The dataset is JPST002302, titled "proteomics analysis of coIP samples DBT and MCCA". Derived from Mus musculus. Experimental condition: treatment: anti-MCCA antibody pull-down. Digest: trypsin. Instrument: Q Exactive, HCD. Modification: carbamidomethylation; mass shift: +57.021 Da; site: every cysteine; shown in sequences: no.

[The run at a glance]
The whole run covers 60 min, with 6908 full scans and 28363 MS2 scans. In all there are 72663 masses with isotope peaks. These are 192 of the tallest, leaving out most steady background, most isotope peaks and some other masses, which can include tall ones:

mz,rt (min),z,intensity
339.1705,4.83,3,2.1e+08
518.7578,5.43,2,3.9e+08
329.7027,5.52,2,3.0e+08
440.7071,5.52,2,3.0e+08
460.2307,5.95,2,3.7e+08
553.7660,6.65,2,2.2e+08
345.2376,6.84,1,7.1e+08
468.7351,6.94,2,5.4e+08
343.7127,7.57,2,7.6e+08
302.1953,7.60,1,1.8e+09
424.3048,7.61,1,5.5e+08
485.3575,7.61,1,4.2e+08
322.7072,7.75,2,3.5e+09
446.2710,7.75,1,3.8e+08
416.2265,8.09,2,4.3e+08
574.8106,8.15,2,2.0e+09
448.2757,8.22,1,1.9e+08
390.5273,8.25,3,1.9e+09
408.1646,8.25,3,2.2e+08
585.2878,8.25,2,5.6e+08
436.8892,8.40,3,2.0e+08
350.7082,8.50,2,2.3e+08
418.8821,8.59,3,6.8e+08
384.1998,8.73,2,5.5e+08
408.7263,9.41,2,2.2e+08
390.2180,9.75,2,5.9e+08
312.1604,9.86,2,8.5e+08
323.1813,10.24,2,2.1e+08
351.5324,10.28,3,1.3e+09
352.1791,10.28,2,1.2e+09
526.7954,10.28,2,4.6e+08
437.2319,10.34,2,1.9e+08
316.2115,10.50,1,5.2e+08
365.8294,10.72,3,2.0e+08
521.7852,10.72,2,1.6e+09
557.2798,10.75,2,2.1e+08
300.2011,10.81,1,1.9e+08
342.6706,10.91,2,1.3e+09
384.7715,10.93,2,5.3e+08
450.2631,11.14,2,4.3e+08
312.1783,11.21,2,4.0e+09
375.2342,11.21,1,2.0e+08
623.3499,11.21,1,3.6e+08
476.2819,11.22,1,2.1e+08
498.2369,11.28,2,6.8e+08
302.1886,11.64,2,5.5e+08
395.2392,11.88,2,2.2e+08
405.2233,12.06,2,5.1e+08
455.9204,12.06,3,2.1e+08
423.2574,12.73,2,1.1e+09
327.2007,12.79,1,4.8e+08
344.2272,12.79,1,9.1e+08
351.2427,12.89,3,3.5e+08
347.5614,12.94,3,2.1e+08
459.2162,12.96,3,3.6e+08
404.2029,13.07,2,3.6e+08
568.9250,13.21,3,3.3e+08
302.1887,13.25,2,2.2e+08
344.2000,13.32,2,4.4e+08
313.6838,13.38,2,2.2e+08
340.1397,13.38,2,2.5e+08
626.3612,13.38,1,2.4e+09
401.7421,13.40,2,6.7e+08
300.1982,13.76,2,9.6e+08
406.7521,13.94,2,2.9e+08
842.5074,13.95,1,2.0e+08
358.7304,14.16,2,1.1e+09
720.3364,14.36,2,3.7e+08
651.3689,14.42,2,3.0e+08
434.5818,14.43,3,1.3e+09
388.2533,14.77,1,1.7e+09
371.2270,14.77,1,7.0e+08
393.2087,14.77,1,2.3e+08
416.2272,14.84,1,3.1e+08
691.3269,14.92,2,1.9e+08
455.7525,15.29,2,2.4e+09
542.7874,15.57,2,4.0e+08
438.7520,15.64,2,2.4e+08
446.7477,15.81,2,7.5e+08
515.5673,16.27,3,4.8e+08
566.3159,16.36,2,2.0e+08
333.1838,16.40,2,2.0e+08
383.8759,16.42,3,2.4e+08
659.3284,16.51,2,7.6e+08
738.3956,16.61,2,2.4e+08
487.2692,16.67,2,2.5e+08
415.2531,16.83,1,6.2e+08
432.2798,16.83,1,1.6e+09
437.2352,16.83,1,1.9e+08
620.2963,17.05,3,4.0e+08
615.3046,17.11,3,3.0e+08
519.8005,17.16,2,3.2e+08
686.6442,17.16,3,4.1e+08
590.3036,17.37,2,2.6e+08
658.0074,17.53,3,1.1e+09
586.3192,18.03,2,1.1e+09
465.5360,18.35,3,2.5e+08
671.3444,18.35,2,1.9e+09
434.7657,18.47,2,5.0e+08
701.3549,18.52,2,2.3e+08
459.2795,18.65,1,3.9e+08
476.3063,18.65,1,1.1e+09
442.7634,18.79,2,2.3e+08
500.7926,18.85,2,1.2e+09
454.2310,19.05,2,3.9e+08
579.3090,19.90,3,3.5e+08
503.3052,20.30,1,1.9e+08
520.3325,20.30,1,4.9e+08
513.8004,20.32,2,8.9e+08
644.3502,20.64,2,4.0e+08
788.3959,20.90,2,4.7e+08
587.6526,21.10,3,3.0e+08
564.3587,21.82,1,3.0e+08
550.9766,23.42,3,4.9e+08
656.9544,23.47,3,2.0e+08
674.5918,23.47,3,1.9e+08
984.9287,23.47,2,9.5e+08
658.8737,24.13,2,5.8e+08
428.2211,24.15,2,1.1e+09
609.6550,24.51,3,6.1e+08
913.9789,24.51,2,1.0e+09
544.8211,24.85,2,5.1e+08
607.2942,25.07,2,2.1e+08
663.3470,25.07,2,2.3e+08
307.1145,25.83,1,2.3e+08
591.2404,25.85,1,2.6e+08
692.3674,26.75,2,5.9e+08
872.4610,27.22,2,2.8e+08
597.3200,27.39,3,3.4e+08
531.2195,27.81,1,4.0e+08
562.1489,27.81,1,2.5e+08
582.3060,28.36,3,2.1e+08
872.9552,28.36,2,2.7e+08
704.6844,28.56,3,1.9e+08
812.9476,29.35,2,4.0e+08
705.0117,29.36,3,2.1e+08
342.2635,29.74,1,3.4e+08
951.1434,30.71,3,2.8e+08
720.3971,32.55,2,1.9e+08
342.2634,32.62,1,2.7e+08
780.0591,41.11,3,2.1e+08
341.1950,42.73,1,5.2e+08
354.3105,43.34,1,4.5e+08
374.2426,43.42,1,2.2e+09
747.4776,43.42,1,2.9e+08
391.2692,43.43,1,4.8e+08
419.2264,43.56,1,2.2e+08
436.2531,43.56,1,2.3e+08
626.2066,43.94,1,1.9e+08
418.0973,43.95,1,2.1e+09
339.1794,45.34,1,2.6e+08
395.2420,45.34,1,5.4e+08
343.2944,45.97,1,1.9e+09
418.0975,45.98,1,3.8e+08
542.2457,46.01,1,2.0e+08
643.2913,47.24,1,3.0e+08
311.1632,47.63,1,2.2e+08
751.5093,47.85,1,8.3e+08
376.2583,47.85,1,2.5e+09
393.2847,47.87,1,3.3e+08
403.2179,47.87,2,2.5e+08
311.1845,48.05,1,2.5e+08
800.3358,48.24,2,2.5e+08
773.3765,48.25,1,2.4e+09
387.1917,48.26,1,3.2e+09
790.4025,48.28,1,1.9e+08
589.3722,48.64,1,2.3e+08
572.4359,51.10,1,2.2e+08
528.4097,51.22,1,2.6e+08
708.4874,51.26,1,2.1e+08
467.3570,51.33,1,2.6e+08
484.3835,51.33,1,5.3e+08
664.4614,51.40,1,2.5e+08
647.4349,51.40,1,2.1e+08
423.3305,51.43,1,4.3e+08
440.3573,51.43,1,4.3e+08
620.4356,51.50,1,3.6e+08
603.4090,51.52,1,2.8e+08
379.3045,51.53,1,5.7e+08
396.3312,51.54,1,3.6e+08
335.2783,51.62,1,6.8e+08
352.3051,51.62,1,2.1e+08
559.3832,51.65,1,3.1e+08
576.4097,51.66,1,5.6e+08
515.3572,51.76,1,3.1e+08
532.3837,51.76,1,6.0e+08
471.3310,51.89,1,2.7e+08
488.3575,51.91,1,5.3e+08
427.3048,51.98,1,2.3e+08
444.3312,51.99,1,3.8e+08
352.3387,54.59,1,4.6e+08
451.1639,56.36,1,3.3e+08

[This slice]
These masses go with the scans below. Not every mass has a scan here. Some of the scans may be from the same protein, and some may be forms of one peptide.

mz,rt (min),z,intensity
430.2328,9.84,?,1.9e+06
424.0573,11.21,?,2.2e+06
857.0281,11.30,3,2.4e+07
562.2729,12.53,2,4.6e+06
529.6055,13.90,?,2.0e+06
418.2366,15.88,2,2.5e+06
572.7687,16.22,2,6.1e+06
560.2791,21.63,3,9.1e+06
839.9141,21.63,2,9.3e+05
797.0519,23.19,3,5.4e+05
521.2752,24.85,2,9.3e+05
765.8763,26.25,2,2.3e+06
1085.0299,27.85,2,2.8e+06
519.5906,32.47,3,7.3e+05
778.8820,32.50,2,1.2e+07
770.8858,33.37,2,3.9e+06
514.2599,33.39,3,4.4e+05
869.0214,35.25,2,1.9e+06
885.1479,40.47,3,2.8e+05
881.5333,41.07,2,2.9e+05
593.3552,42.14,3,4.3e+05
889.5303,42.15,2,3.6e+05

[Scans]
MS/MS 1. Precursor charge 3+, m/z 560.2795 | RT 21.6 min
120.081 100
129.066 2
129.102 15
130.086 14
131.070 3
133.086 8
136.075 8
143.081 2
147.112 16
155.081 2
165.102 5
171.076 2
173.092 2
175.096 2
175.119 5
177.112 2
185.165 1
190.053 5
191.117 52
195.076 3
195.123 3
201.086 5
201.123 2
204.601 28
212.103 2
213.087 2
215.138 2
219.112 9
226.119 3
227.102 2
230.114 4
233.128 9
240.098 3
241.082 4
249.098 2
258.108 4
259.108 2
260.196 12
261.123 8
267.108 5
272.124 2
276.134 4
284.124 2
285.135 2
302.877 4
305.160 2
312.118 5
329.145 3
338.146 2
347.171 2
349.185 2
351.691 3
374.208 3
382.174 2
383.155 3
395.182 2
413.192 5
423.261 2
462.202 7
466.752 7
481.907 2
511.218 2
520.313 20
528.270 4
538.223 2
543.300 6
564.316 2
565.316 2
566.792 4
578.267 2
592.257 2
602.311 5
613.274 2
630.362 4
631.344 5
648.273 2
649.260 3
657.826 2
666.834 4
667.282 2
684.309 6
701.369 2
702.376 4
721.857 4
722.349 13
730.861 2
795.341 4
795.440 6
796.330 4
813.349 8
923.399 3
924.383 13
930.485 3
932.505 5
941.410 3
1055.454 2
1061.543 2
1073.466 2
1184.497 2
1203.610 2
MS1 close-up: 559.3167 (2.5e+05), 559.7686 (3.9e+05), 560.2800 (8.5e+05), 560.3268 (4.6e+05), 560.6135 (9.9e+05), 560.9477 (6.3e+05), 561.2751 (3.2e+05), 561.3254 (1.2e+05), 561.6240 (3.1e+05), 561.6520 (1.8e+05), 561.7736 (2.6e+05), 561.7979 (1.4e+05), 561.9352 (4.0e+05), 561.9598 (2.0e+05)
Top candidate: AFQEAAEHFQPYIK (confidence 99%)
Protein: Calsequestrin-2 (Casq2, O09161)
Labelled peaks: 147.112 = y1, 260.196 = y2, 423.261 = y3, 520.313 = y4, 795.440 = y6, 932.505 = y7, 466.752 = y7(2+), 1061.543 = y8, 566.792 = y9(2+), 1203.610 = y10, 602.311 = y10(2+), 666.834 = y11(2+), 730.861 = y12(2+), 219.112 = b2, 347.171 = b3, 129.102 = y1-H2O, 130.086 = y1-NH3, 631.344 = y5-NH3, 657.826 = y11-H2O(2+), 721.857 = y12-H2O(2+), 722.349 = y12-NH3(2+), 191.117 = a2, 143.081 = int AA, 173.092 = int EA-CO, 201.086 = int EA, 226.119 = int QP, 230.114 = int QE-CO, 233.128 = int PY-CO, 240.098 = int QE-H2O, 249.098 = int EH-H2O, 258.108 = int QE, 261.123 = int PY, 267.108 = int EH, 272.124 = int EAA, 276.134 = int FQ, 285.135 = int HF, 329.145 = int QEA, 338.146 = int AEH, 374.208 = int PYI, 413.192 = int HFQ, 120.081 = immonium F, 136.075 = immonium Y

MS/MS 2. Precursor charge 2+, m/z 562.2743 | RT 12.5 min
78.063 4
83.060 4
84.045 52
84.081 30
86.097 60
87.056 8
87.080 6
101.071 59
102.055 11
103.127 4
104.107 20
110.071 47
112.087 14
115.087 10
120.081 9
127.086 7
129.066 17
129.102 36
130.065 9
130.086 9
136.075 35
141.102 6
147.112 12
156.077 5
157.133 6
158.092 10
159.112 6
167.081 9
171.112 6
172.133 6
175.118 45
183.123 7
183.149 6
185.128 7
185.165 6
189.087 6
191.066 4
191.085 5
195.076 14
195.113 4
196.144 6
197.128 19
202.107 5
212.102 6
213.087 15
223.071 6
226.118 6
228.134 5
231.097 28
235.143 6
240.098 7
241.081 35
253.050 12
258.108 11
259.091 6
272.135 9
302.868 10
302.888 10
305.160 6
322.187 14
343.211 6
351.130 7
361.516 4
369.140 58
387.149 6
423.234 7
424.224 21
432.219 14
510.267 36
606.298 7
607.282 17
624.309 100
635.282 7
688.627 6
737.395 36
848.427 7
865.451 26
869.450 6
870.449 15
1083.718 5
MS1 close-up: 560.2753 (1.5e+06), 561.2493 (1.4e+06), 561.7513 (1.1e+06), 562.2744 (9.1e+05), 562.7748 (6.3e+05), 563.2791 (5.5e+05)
Top candidate: EEQINSTFR (confidence 99%)
Protein: HC protein (HC, A0A0C6E3V3)
Labelled peaks: 175.118 = y1, 322.187 = y2, 423.234 = y3, 510.267 = y4, 624.309 = y5, 737.395 = y6, 865.451 = y7, 259.091 = b2, 387.149 = b3, 158.092 = y1-NH3, 305.160 = y2-NH3, 606.298 = y5-H2O, 607.282 = y5-NH3, 848.427 = y7-NH3, 424.224 = y7-H2O(2+), 241.081 = b2-H2O, 369.140 = b3-H2O, 102.055 = a1, 231.097 = a2, 189.087 = int ST, 228.134 = int IN, 240.098 = int EQ-H2O, 258.108 = int EQ, 84.045 = immonium E-H2O, 86.097 = immonium L/I, 87.056 = immonium N, 101.071 = immonium Q, 112.087 = immonium R-NH3, 120.081 = immonium F

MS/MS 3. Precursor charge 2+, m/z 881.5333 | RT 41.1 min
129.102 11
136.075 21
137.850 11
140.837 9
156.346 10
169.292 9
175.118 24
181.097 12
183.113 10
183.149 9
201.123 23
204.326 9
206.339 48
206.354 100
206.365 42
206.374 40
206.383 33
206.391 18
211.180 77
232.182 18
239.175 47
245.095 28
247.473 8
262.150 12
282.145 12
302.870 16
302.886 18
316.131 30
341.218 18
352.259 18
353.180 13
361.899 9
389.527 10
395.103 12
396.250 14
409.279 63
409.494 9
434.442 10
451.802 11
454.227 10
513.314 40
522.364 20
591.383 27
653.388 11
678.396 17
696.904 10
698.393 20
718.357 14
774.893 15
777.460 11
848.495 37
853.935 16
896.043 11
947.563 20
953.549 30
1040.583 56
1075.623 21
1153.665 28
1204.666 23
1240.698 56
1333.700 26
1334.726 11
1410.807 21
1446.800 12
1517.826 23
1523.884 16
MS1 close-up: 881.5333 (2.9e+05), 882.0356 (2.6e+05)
Top candidate: [Delta:H(2)C(2)]-LVLGLSLSAALNAPIQR (confidence 85%)
Protein: Methylcrotonoyl-CoA carboxylase beta chain, mitochondrial (Mccc2, Q3ULD5)
Labelled peaks: 175.118 = y1, 513.314 = y4, 698.393 = y6, 953.549 = y9, 1040.583 = y10, 1153.665 = y11, 1240.698 = y12, 1410.807 = y14, 1523.884 = y15, 239.175 = b2, 352.259 = b3, 409.279 = b4, 522.364 = b5, 696.904 = y14-H2O(2+), 591.383 = b6-H2O, 211.180 = a2

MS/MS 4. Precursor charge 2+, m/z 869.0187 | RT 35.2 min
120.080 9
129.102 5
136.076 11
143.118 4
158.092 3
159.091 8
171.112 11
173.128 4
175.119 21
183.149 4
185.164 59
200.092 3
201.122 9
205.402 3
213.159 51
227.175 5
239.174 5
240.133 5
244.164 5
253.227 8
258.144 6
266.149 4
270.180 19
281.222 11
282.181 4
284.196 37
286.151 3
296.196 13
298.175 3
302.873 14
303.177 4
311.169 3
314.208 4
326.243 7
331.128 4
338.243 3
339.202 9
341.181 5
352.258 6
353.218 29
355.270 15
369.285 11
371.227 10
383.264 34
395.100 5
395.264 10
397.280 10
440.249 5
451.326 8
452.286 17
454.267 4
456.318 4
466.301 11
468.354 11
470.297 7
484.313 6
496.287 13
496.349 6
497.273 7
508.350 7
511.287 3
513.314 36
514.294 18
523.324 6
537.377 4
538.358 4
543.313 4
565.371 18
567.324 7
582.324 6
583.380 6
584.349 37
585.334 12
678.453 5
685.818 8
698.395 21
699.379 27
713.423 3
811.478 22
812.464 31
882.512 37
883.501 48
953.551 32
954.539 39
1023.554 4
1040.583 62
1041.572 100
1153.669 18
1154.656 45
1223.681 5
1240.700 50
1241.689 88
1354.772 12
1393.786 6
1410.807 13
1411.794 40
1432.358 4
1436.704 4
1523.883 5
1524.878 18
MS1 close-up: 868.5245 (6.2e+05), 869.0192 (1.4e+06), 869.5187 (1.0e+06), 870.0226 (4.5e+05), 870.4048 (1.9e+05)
Top candidate: LVLGLSLSAALN[Deamidated]APIQR (confidence 95%)
Protein: Methylcrotonoyl-CoA carboxylase beta chain, mitochondrial (Mccc2, Q3ULD5)
Labelled peaks: 175.119 = y1, 303.177 = y2, 513.314 = y4, 584.349 = y5, 699.379 = y6, 812.464 = y7, 883.501 = y8, 954.539 = y9, 1041.572 = y10, 1154.656 = y11, 1241.689 = y12, 1354.772 = y13, 1411.794 = y14, 1524.878 = y15, 213.159 = b2, 326.243 = b3, 383.264 = b4, 496.349 = b5, 583.380 = b6, 1153.669 = b12, 158.092 = y1-NH3, 286.151 = y2-NH3, 496.287 = y4-NH3, 567.324 = y5-NH3, 1023.554 = y10-H2O, 1223.681 = y12-H2O, 1393.786 = y14-H2O, 565.371 = b6-H2O, 678.453 = b7-H2O, 185.164 = a2, 355.270 = a4, 468.354 = a5, 143.118 = int LG-CO, 171.112 = int LG, 173.128 = int LS-CO, 201.122 = int LS, 240.133 = int GLS-H2O, 258.144 = int GLS, 270.180 = int VLG, 282.181 = int API, 284.196 = int LGL, 296.196 = int LSL-H2O, 314.208 = int LSL, 339.202 = int PIQ, 371.227 = int LGLS

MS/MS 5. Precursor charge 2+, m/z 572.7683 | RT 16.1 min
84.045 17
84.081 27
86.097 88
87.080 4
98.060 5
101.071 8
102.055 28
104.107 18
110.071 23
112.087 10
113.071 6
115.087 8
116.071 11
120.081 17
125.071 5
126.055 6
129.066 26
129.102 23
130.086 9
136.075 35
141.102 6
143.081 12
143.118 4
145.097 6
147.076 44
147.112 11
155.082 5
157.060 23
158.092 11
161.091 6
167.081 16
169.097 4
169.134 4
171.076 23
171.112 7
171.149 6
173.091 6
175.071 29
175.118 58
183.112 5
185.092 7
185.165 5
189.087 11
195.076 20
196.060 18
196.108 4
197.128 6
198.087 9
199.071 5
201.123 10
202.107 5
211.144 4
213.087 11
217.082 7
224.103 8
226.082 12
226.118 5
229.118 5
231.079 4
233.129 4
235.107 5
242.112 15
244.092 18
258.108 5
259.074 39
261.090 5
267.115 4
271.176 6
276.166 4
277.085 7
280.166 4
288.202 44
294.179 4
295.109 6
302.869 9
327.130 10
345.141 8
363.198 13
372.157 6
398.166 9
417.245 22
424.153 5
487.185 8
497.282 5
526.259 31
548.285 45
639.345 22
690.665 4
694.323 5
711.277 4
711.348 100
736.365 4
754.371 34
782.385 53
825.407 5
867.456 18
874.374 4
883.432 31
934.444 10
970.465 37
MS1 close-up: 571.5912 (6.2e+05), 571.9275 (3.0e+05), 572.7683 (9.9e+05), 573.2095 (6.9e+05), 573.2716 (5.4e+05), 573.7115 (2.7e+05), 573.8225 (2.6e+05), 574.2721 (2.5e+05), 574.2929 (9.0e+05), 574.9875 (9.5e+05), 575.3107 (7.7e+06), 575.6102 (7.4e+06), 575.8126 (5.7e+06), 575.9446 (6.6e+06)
Top candidate: unidentified

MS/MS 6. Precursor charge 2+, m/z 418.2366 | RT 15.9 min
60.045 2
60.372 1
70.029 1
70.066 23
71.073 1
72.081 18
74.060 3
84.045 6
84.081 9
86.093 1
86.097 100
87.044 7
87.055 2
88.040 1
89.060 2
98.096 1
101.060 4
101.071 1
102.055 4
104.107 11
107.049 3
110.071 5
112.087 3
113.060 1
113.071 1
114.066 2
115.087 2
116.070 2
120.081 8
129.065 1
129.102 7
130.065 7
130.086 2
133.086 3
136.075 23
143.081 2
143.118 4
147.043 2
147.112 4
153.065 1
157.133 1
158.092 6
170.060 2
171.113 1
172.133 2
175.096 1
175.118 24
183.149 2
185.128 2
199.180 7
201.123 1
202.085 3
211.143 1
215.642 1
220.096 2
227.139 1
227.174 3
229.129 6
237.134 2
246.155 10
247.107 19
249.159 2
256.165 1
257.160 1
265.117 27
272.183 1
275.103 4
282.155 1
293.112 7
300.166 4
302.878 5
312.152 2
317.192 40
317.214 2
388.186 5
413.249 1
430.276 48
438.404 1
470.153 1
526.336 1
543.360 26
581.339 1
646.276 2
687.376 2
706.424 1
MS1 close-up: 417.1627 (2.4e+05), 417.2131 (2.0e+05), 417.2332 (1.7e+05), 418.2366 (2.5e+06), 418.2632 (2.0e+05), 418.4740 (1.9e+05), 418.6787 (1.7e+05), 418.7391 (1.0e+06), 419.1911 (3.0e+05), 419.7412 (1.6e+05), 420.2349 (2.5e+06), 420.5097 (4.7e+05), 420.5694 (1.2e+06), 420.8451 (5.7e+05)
Top candidate: EYLLAAR (confidence 99%)
Protein: ADAMTS-like 5 (Adamtsl5, D3Z689)
Labelled peaks: 175.118 = y1, 246.155 = y2, 317.192 = y3, 430.276 = y4, 215.642 = y4(2+), 543.360 = y5, 272.183 = y5(2+), 706.424 = y6, 293.112 = b2, 158.092 = y1-NH3, 229.129 = y2-NH3, 300.166 = y3-NH3, 413.249 = y4-NH3, 526.336 = y5-NH3, 275.103 = b2-H2O, 388.186 = b3-H2O, 102.055 = a1, 265.117 = a2, 115.087 = int AA-CO, 143.081 = int AA, 157.133 = int LA-CO, 185.128 = int LA, 199.180 = int LL-CO, 227.174 = int LL, 256.165 = int LAA, 84.045 = immonium E-H2O, 86.097 = immonium L/I, 112.087 = immonium R-NH3, 136.075 = immonium Y

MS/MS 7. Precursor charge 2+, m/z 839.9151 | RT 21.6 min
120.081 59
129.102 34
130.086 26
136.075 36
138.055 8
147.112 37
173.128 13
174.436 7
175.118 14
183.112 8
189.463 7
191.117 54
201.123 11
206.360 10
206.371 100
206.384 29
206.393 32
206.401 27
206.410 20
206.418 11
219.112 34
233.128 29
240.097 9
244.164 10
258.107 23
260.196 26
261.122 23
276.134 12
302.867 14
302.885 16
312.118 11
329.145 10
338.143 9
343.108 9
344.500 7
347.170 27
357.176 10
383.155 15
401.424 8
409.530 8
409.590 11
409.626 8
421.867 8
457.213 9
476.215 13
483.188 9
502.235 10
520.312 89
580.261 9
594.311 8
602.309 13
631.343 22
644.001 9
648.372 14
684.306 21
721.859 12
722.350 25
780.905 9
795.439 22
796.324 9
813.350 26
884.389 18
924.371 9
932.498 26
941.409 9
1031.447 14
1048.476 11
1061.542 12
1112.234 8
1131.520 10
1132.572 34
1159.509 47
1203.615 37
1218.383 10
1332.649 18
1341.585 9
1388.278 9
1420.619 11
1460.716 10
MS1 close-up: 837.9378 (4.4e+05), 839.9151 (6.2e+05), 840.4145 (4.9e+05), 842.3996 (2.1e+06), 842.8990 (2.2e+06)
The same neutral mass as scan 1, in a different charge state and at about the same time. Shared peaks include that scan's y1, y2, y4, y6, y7, y8, y10 and y10(2+).
Top candidate: AFQEAAEHFQPYIK (confidence 99%)
Protein: Calsequestrin-2 (Casq2, O09161)
Labelled peaks: 147.112 = y1, 260.196 = y2, 520.312 = y4, 648.372 = y5, 795.439 = y6, 932.498 = y7, 1061.542 = y8, 1132.572 = y9, 1203.615 = y10, 602.309 = y10(2+), 1332.649 = y11, 1460.716 = y12, 219.112 = b2, 347.170 = b3, 476.215 = b4, 884.389 = b8, 1031.447 = b9, 1159.509 = b10, 580.261 = b10(2+), 129.102 = y1-H2O, 130.086 = y1-NH3, 631.343 = y5-NH3, 721.859 = y12-H2O(2+), 722.350 = y12-NH3(2+), 191.117 = a2, 1131.520 = a10, 233.128 = int PY-CO, 240.097 = int QE-H2O, 258.107 = int QE, 261.122 = int PY, 276.134 = int FQ, 329.145 = int QEA, 338.143 = int AEH, 120.081 = immonium F, 136.075 = immonium Y

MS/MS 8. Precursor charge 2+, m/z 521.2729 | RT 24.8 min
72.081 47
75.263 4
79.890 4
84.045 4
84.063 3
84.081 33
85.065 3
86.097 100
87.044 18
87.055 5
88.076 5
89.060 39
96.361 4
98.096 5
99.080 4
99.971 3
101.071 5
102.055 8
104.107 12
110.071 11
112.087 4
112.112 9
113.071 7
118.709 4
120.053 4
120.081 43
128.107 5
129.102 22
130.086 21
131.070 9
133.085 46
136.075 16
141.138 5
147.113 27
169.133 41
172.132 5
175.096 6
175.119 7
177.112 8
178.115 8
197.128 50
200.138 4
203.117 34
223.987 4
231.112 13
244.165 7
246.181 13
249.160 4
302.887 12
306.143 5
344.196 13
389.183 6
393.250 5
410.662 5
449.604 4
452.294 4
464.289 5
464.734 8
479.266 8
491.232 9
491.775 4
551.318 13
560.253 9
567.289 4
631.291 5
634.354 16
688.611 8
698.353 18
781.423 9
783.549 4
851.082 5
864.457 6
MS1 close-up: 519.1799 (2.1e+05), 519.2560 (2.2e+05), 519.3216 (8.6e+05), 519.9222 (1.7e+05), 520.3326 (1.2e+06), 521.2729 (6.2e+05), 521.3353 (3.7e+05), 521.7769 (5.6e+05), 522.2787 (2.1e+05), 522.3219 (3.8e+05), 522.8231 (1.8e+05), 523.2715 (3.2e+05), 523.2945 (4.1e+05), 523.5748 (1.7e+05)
Top candidate: [Delta:H(2)C(2)]-LGFM[Oxidation]SAFVK (confidence 90%)
Protein: Dihydrolipoyllysine-residue succinyltransferase component of 2-oxoglutarate dehydrogenase complex, mitochondrial (Dlst, Q9D2G2)
Labelled peaks: 147.113 = y1, 246.181 = y2, 393.250 = y3, 464.289 = y4, 551.318 = y5, 698.353 = y6, 197.128 = b2, 344.196 = b3, 491.232 = b4, 129.102 = y1-H2O, 130.086 = y1-NH3, 634.354 = y6-CH4SO, 781.423 = y7-CH4SO, 560.253 = b5-H2O, 631.291 = b6-H2O, 112.112 = a1, 169.133 = a2, 306.143 = int SAF, 72.081 = immonium V, 84.081 = immonium K-NH3, 86.097 = immonium L/I, 120.081 = immonium F

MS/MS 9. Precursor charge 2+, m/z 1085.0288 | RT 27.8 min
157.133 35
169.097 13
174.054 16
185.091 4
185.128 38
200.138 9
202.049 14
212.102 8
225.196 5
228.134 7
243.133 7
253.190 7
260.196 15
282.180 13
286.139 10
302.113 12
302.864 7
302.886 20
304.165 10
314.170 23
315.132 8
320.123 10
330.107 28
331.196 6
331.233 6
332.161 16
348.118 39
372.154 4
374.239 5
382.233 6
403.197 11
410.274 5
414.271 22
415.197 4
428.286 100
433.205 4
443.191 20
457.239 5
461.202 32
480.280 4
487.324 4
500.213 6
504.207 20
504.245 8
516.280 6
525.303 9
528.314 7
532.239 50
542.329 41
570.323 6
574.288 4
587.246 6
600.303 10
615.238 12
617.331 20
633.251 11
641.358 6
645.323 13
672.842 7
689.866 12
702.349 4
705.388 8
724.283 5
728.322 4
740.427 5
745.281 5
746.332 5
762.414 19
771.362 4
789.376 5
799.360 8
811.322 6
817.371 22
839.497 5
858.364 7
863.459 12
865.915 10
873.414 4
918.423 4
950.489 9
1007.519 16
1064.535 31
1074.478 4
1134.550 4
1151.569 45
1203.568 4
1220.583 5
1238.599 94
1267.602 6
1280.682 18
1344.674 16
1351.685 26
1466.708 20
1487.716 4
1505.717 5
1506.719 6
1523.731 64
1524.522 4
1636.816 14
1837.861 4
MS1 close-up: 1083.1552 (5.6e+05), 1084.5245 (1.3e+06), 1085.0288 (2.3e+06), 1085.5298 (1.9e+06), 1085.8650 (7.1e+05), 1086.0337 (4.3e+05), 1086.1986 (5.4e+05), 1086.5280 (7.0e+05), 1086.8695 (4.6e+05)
Top candidate: none found

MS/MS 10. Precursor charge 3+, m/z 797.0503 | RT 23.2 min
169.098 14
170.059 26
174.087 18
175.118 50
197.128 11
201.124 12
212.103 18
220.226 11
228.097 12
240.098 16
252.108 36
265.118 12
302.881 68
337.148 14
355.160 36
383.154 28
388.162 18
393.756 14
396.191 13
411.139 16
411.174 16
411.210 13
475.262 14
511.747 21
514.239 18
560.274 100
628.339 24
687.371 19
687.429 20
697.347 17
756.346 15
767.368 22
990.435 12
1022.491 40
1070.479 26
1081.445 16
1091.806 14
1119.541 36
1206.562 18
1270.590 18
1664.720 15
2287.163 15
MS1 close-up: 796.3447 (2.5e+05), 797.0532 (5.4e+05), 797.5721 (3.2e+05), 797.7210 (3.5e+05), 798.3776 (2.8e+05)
Top candidate: GGHYVLN[Deamidated]GDGVLSPPGTYEAAGTR (confidence 90%)
Protein: ADAMTS-like 5 (Adamtsl5, D3Z689)
Labelled peaks: 175.118 = y1, 475.262 = y5, 767.368 = y7, 1022.491 = y10, 511.747 = y10(2+), 1119.541 = y11, 560.274 = y11(2+), 1206.562 = y12, 252.108 = b3, 514.239 = b5, 1070.479 = b11, 201.124 = int LS, 265.118 = int TY

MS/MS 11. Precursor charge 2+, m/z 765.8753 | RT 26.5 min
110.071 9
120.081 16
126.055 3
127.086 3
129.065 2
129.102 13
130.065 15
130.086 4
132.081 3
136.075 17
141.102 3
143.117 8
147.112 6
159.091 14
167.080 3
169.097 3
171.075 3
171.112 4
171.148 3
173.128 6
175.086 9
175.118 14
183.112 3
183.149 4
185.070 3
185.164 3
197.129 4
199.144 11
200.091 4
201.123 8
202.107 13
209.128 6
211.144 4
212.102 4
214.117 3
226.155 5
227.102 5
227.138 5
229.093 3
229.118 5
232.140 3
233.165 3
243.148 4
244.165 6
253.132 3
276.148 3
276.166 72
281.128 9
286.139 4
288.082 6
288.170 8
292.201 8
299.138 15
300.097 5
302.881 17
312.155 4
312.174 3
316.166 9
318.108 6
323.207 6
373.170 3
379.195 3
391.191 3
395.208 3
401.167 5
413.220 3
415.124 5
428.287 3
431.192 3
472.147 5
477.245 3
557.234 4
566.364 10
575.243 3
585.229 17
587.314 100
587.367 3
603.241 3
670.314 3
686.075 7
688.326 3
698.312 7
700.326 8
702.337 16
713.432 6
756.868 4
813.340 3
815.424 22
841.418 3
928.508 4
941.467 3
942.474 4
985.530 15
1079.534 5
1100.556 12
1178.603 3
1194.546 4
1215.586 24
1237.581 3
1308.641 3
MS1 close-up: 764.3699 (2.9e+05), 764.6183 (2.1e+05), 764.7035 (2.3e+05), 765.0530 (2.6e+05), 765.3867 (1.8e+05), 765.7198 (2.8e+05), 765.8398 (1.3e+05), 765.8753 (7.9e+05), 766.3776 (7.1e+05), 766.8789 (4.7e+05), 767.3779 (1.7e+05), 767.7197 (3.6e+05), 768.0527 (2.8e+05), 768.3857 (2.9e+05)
Top candidate: LW[Oxidation]DDGIIDPVDTR (confidence 75%)
Protein: Methylcrotonoyl-CoA carboxylase beta chain, mitochondrial (Mccc2, Q3ULD5), if the peptide is right
Labelled peaks: 175.118 = y1, 276.166 = y2, 391.191 = y3, 587.314 = y5, 702.337 = y6, 815.424 = y7, 928.508 = y8, 985.530 = y9, 1100.556 = y10, 1215.586 = y11, 316.166 = b2, 431.192 = b3, 603.241 = b5, 700.326 = y12-H2O(2+), 585.229 = b5-H2O, 698.312 = b6-H2O, 1237.581 = b11-H2O, 288.170 = a2, 575.243 = a5, 756.868 = precursor-H2O(2+), 143.117 = int GI-CO, 171.112 = int GI, 197.129 = int PV, 201.123 = int ID-CO, 229.118 = int ID, 286.139 = int DGI, 288.082 = int DDG, 312.155 = int DPV, 318.108 = int W[Oxidation]D, 401.167 = int DDGI, 159.091 = immonium W

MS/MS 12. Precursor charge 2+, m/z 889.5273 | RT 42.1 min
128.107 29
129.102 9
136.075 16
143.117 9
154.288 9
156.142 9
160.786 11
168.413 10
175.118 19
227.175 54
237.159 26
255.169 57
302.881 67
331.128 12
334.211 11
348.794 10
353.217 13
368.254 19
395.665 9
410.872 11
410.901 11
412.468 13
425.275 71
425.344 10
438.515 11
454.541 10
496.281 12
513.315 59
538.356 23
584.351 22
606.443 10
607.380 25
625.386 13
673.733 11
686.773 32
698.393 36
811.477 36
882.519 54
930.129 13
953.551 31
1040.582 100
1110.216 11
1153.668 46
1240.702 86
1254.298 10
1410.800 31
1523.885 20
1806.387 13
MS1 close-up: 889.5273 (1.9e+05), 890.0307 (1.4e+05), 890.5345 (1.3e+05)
Relative to scan 3, the neutral mass is about 15.99 Da heavier. Recurring here: scan 3's y4, y6, y9, y10, y11, y12, y14 and y15. Shifted by that mass: scan 3's b2 to 255.169, b3 to 368.254, b4 to 425.275, b5 to 538.356.
Top candidate: [Acetyl]-LVLGLSLSAALNAPIQR (confidence 85%)
Protein: Methylcrotonoyl-CoA carboxylase beta chain, mitochondrial (Mccc2, Q3ULD5)
Labelled peaks: 175.118 = y1, 513.315 = y4, 584.351 = y5, 698.393 = y6, 811.477 = y7, 882.519 = y8, 953.551 = y9, 1040.582 = y10, 1153.668 = y11, 1240.702 = y12, 1410.800 = y14, 1523.885 = y15, 255.169 = b2, 368.254 = b3, 425.275 = b4, 538.356 = b5, 625.386 = b6, 237.159 = b2-H2O, 607.380 = b6-H2O, 128.107 = a1, 227.175 = a2

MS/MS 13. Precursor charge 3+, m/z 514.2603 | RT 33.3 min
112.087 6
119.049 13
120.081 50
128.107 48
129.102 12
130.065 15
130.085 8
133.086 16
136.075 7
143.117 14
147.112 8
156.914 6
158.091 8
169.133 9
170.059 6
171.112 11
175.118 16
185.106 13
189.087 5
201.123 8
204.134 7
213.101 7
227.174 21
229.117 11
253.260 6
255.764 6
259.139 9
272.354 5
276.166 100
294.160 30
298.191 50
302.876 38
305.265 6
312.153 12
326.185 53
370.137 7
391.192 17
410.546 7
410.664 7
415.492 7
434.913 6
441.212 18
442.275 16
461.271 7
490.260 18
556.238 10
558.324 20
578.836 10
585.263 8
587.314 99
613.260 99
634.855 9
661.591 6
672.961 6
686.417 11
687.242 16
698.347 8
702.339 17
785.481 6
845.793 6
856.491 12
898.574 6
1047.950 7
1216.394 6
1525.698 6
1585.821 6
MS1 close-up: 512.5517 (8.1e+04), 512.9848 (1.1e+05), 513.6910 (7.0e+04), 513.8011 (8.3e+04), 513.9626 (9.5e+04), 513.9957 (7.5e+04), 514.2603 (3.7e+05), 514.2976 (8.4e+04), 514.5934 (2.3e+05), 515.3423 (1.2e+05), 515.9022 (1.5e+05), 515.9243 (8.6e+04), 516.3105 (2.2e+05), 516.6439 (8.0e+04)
Top candidate: [Delta:H(2)C(2)]-LWDDGIIDPVDTR (confidence 90%)
Protein: Methylcrotonoyl-CoA carboxylase beta chain, mitochondrial (Mccc2, Q3ULD5)
Labelled peaks: 175.118 = y1, 276.166 = y2, 391.192 = y3, 490.260 = y4, 587.314 = y5, 294.160 = y5(2+), 702.339 = y6, 326.185 = b2, 441.212 = b3, 556.238 = b4, 613.260 = b5, 158.091 = y1-NH3, 259.139 = y2-NH3, 298.191 = a2, 585.263 = a5, 143.117 = int GI-CO, 171.112 = int GI, 201.123 = int ID-CO, 227.174 = int II, 229.117 = int ID, 312.153 = int DPV, 112.087 = immonium R-NH3

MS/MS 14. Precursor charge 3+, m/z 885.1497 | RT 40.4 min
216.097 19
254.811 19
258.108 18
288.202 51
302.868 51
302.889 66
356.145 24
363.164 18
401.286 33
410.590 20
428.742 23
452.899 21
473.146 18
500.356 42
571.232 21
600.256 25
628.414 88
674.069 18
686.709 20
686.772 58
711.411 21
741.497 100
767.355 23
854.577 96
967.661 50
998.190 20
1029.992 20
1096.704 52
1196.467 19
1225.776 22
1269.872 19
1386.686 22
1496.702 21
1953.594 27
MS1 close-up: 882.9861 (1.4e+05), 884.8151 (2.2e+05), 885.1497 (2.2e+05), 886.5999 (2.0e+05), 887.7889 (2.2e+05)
Top candidate: SAGPEETLQATGPTSQELLLQVLLR selected as M+2 (confidence 90%)
Protein: ADAMTS-like 5 (Adamtsl5, D3Z689)
Labelled peaks: 288.202 = y2, 401.286 = y3, 500.356 = y4, 628.414 = y5, 741.497 = y6, 854.577 = y7, 967.661 = y8, 1096.704 = y9, 216.097 = b3, 571.232 = b6, 767.355 = b8-H2O, 258.108 = int QE, 356.145 = int PEE

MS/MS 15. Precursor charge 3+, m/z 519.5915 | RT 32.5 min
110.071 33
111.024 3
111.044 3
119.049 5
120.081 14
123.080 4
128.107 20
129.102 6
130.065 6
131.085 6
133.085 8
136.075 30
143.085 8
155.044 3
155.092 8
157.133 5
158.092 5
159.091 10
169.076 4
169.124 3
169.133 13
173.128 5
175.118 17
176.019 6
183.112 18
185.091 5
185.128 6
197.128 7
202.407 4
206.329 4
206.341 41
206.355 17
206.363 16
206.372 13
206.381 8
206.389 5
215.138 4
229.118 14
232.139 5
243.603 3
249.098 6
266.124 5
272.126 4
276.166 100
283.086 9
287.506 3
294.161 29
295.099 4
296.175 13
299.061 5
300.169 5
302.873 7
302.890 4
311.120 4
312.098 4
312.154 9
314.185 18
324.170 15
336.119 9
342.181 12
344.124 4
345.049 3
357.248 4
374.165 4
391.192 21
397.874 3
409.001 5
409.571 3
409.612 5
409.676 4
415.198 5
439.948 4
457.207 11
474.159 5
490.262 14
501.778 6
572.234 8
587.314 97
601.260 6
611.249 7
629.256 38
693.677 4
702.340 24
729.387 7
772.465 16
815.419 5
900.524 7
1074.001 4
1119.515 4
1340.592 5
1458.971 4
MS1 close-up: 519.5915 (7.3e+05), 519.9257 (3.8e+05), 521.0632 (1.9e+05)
Compared with scan 13, the neutral mass is about 15.99 Da heavier. Recurring here: that scan's y1, y2, y3, y4, y5, y5(2+) and y6. Shifted by that mass: that scan's b2 to 342.181, b3 to 457.207, b4 to 572.234, b5 to 629.256.
Top candidate: [Acetyl]-LWDDGIIDPVDTR (confidence 90%)
Protein: Methylcrotonoyl-CoA carboxylase beta chain, mitochondrial (Mccc2, Q3ULD5)
Labelled peaks: 175.118 = y1, 276.166 = y2, 391.192 = y3, 490.262 = y4, 587.314 = y5, 294.161 = y5(2+), 702.340 = y6, 815.419 = y7, 342.181 = b2, 457.207 = b3, 572.234 = b4, 629.256 = b5, 158.092 = y1-NH3, 374.165 = y3-NH3, 324.170 = b2-H2O, 611.249 = b5-H2O, 128.107 = a1, 314.185 = a2, 601.260 = a5, 169.133 = int PV-CO, 197.128 = int PV, 229.118 = int ID, 312.154 = int DPV, 474.159 = int WDDG, 159.091 = immonium W

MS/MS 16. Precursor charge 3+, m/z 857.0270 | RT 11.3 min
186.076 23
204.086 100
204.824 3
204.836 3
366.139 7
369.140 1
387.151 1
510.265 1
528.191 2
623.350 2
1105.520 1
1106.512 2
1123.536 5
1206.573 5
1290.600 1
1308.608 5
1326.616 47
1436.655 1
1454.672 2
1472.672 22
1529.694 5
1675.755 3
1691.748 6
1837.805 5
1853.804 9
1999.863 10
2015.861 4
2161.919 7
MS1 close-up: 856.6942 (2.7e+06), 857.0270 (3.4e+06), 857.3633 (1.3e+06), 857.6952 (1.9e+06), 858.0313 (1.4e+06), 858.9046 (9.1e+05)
Top candidate: EEQIN[Glycan:HexNAc4Hex3Fuc1]STFR selected as M+1 (confidence 90%)
Protein: HC protein (HC, A0A0C6E3V3)
Labelled peaks: 510.265 = y4, 387.151 = b3, 369.140 = b3-H2O, 186.076 = oxonium HexNAc-H2O, 204.086 = oxonium HexNAc, 366.139 = oxonium HexHexNAc, 528.191 = oxonium Hex2HexNAc, 1123.536 = Y0, 1326.616 = Y1, 1472.672 = Y1+Fuc, 1529.694 = Y2, 1675.755 = Y2+Fuc, 1691.748 = Y3, 1853.804 = Y4, 2015.861 = Y5

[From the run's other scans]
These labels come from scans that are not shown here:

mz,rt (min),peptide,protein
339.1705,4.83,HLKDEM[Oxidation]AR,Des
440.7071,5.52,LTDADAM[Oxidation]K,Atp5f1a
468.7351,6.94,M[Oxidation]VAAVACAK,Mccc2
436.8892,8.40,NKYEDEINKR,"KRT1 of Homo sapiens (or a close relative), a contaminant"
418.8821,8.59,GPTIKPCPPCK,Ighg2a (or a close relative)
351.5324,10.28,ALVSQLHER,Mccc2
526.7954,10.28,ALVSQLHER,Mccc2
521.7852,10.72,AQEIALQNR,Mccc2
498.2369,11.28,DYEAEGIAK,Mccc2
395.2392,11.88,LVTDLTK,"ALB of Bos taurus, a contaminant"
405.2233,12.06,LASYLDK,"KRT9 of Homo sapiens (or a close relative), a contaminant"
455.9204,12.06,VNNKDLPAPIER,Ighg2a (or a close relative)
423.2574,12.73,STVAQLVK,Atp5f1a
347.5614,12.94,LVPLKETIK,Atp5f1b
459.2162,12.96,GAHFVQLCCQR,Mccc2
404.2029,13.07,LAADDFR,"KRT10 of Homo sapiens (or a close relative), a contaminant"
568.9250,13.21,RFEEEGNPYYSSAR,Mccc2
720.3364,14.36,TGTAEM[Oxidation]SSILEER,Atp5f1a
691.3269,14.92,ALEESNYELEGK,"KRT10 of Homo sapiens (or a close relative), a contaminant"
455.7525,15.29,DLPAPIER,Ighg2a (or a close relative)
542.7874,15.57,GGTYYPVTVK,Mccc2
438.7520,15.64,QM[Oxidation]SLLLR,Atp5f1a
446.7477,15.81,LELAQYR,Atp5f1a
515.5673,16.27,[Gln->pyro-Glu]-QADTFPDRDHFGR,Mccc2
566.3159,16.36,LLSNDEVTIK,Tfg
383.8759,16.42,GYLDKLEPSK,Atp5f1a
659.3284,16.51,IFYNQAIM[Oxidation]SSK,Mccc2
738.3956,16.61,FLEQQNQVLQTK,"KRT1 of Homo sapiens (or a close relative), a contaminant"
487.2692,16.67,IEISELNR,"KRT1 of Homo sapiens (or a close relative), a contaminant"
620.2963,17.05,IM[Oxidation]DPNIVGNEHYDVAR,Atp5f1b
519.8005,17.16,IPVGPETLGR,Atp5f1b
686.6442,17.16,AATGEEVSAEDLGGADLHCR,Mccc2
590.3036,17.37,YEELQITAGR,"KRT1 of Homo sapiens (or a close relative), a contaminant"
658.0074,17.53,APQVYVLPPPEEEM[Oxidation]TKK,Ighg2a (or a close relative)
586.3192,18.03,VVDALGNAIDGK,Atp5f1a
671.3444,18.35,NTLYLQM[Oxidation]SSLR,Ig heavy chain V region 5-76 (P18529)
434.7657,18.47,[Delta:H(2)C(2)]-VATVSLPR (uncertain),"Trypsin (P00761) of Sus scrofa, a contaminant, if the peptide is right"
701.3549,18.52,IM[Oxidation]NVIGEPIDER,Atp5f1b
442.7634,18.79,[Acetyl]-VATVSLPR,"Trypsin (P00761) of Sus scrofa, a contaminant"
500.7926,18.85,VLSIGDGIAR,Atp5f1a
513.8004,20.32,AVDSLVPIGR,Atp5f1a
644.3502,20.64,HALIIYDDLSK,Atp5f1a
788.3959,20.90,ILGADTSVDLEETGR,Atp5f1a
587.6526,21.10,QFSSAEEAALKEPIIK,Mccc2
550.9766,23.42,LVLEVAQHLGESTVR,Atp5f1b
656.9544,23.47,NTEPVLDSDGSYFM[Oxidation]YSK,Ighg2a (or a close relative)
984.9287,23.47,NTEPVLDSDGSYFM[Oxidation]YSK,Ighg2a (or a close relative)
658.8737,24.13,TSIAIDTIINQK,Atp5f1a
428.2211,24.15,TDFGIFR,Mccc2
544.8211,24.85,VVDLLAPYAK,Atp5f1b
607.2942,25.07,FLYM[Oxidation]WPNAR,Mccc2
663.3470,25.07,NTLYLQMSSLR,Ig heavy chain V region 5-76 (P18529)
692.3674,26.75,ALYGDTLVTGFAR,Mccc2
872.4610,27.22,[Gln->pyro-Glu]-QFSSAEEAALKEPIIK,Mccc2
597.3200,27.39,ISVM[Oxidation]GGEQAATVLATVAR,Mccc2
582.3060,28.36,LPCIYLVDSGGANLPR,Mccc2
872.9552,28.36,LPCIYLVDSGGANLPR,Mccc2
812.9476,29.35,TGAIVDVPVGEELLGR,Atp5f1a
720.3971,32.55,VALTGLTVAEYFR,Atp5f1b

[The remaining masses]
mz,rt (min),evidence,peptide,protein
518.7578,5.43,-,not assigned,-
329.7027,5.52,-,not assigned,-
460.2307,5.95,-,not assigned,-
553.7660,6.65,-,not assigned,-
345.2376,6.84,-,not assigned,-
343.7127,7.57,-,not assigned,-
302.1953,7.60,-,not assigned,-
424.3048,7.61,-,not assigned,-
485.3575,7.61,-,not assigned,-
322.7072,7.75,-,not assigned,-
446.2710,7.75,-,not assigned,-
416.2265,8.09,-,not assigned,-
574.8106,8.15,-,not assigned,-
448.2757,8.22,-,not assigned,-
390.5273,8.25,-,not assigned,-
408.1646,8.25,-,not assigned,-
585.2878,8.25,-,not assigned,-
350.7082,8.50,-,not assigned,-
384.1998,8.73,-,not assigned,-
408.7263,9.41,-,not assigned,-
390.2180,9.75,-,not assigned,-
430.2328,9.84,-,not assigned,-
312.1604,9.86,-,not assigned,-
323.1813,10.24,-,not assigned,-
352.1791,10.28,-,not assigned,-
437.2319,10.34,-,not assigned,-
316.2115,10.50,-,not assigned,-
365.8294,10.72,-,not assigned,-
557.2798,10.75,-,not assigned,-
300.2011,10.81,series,"likely a PEG-type polymer or detergent, one of a series 44.026 Da apart in neutral mass",-
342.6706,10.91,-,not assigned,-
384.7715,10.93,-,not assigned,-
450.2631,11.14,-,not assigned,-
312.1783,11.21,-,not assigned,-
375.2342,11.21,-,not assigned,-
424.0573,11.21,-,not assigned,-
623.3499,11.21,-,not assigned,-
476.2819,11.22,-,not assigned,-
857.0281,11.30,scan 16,EEQIN[Glycan:HexNAc4Hex3Fuc1]STFR selected as M+1,HC protein (A0A0C6E3V3)
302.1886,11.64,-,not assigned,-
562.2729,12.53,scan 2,EEQINSTFR,HC protein (A0A0C6E3V3)
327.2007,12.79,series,"likely a PEG-type polymer or detergent, one of a series 44.026 Da apart in neutral mass",-
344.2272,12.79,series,"likely a PEG-type polymer or detergent, one of a series 44.026 Da apart in neutral mass",-
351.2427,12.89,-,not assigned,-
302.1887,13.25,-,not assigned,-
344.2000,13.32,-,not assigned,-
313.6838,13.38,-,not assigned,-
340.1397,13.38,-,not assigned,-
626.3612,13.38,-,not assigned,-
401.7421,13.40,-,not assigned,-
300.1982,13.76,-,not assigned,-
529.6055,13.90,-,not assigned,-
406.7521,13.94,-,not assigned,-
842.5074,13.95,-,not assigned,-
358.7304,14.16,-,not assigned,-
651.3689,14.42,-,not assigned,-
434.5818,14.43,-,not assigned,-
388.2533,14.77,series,"likely a PEG-type polymer or detergent, one of a series 44.026 Da apart in neutral mass",-
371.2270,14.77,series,"likely a PEG-type polymer or detergent, one of a series 44.026 Da apart in neutral mass",-
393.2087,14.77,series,"likely a PEG-type polymer or detergent, one of a series 44.026 Da apart in neutral mass",-
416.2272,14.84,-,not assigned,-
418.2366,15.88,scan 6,EYLLAAR,Adamtsl5
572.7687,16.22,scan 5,not assigned,-
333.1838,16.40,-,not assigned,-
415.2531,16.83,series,"likely a PEG-type polymer or detergent, one of a series 44.026 Da apart in neutral mass",-
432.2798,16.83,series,"likely a PEG-type polymer or detergent, one of a series 44.026 Da apart in neutral mass",-
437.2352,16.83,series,"likely a PEG-type polymer or detergent, one of a series 44.026 Da apart in neutral mass",-
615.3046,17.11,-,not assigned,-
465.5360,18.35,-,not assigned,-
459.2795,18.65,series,"likely a PEG-type polymer or detergent, one of a series 44.026 Da apart in neutral mass",-
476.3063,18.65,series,"likely a PEG-type polymer or detergent, one of a series 44.026 Da apart in neutral mass",-
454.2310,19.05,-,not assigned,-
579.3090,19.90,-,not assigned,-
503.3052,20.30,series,"likely a PEG-type polymer or detergent, one of a series 44.026 Da apart in neutral mass",-
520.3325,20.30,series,"likely a PEG-type polymer or detergent, one of a series 44.026 Da apart in neutral mass",-
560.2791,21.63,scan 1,AFQEAAEHFQPYIK,Casq2
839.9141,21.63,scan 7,AFQEAAEHFQPYIK,Casq2
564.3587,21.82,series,"likely a PEG-type polymer or detergent, one of a series 44.026 Da apart in neutral mass",-
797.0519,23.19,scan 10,GGHYVLN[Deamidated]GDGVLSPPGTYEAAGTR,Adamtsl5
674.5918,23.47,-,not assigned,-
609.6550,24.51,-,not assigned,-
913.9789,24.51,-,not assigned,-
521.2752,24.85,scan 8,[Delta:H(2)C(2)]-LGFM[Oxidation]SAFVK,Dlst
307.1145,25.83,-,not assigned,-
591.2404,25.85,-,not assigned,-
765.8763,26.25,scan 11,LW[Oxidation]DDGIIDPVDTR (uncertain),"Mccc2, if the peptide is right"
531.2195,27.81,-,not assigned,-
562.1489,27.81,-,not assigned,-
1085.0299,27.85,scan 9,not assigned,-
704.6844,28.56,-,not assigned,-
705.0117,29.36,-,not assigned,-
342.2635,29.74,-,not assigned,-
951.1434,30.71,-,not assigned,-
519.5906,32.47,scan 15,[Acetyl]-LWDDGIIDPVDTR,Mccc2
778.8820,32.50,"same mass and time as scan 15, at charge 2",[Acetyl]-LWDDGIIDPVDTR,Mccc2
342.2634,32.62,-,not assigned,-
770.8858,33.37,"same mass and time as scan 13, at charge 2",[Delta:H(2)C(2)]-LWDDGIIDPVDTR,Mccc2
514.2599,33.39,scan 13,[Delta:H(2)C(2)]-LWDDGIIDPVDTR,Mccc2
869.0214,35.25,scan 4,LVLGLSLSAALN[Deamidated]APIQR,Mccc2
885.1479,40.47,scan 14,SAGPEETLQATGPTSQELLLQVLLR selected as M+2,Adamtsl5
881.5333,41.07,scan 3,[Delta:H(2)C(2)]-LVLGLSLSAALNAPIQR,Mccc2
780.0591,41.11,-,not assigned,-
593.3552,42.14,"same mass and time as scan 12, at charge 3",[Acetyl]-LVLGLSLSAALNAPIQR,Mccc2
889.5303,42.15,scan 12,[Acetyl]-LVLGLSLSAALNAPIQR,Mccc2
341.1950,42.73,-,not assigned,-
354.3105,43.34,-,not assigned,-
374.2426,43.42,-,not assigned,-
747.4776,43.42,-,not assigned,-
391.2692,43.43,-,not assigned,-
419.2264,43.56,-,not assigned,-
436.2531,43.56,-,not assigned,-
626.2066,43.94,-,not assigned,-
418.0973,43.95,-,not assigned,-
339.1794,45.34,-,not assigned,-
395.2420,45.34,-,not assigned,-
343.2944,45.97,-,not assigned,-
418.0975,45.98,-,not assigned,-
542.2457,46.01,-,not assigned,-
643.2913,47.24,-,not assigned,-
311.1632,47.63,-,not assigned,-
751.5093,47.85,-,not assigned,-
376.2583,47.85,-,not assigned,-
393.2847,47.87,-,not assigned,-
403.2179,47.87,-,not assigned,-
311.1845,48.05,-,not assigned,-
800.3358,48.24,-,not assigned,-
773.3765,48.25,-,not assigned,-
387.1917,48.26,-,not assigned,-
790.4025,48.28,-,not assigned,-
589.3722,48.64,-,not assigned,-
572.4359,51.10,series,"likely a PEG-type polymer or detergent, one of a series 44.026 Da apart in neutral mass",-
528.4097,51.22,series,"likely a PEG-type polymer or detergent, one of a series 44.026 Da apart in neutral mass",-
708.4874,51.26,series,"likely a PEG-type polymer or detergent, one of a series 44.026 Da apart in neutral mass",-
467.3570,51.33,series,"likely a PEG-type polymer or detergent, one of a series 44.026 Da apart in neutral mass",-
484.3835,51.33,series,"likely a PEG-type polymer or detergent, one of a series 44.026 Da apart in neutral mass",-
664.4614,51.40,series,"likely a PEG-type polymer or detergent, one of a series 44.026 Da apart in neutral mass",-
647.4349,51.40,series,"likely a PEG-type polymer or detergent, one of a series 44.026 Da apart in neutral mass",-
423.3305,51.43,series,"likely a PEG-type polymer or detergent, one of a series 44.026 Da apart in neutral mass",-
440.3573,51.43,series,"likely a PEG-type polymer or detergent, one of a series 44.026 Da apart in neutral mass",-
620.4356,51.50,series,"likely a PEG-type polymer or detergent, one of a series 44.026 Da apart in neutral mass",-
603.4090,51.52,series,"likely a PEG-type polymer or detergent, one of a series 44.026 Da apart in neutral mass",-
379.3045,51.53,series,"likely a PEG-type polymer or detergent, one of a series 44.026 Da apart in neutral mass",-
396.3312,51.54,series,"likely a PEG-type polymer or detergent, one of a series 44.026 Da apart in neutral mass",-
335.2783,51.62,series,"likely a PEG-type polymer or detergent, one of a series 44.026 Da apart in neutral mass",-
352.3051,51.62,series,"likely a PEG-type polymer or detergent, one of a series 44.026 Da apart in neutral mass",-
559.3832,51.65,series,"likely a PEG-type polymer or detergent, one of a series 44.026 Da apart in neutral mass",-
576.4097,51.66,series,"likely a PEG-type polymer or detergent, one of a series 44.026 Da apart in neutral mass",-
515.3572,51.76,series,"likely a PEG-type polymer or detergent, one of a series 44.026 Da apart in neutral mass",-
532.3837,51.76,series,"likely a PEG-type polymer or detergent, one of a series 44.026 Da apart in neutral mass",-
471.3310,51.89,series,"likely a PEG-type polymer or detergent, one of a series 44.026 Da apart in neutral mass",-
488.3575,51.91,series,"likely a PEG-type polymer or detergent, one of a series 44.026 Da apart in neutral mass",-
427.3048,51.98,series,"likely a PEG-type polymer or detergent, one of a series 44.026 Da apart in neutral mass",-
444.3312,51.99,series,"likely a PEG-type polymer or detergent, one of a series 44.026 Da apart in neutral mass",-
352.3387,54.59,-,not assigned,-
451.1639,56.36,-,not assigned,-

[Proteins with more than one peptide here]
- Scans 3, 4, 12, 13 and 15: 2 peptides of Methylcrotonoyl-CoA carboxylase beta chain, mitochondrial (Mccc2, Q3ULD5). These scans cover residues 526-555 of its 563 residues. Scan 11 may belong here too.
- Scans 6, 10 and 14: 3 peptides of ADAMTS-like 5 (Adamtsl5, D3Z689). These scans cover residues 246-269, 275-299 and 439-445 of its 485 residues.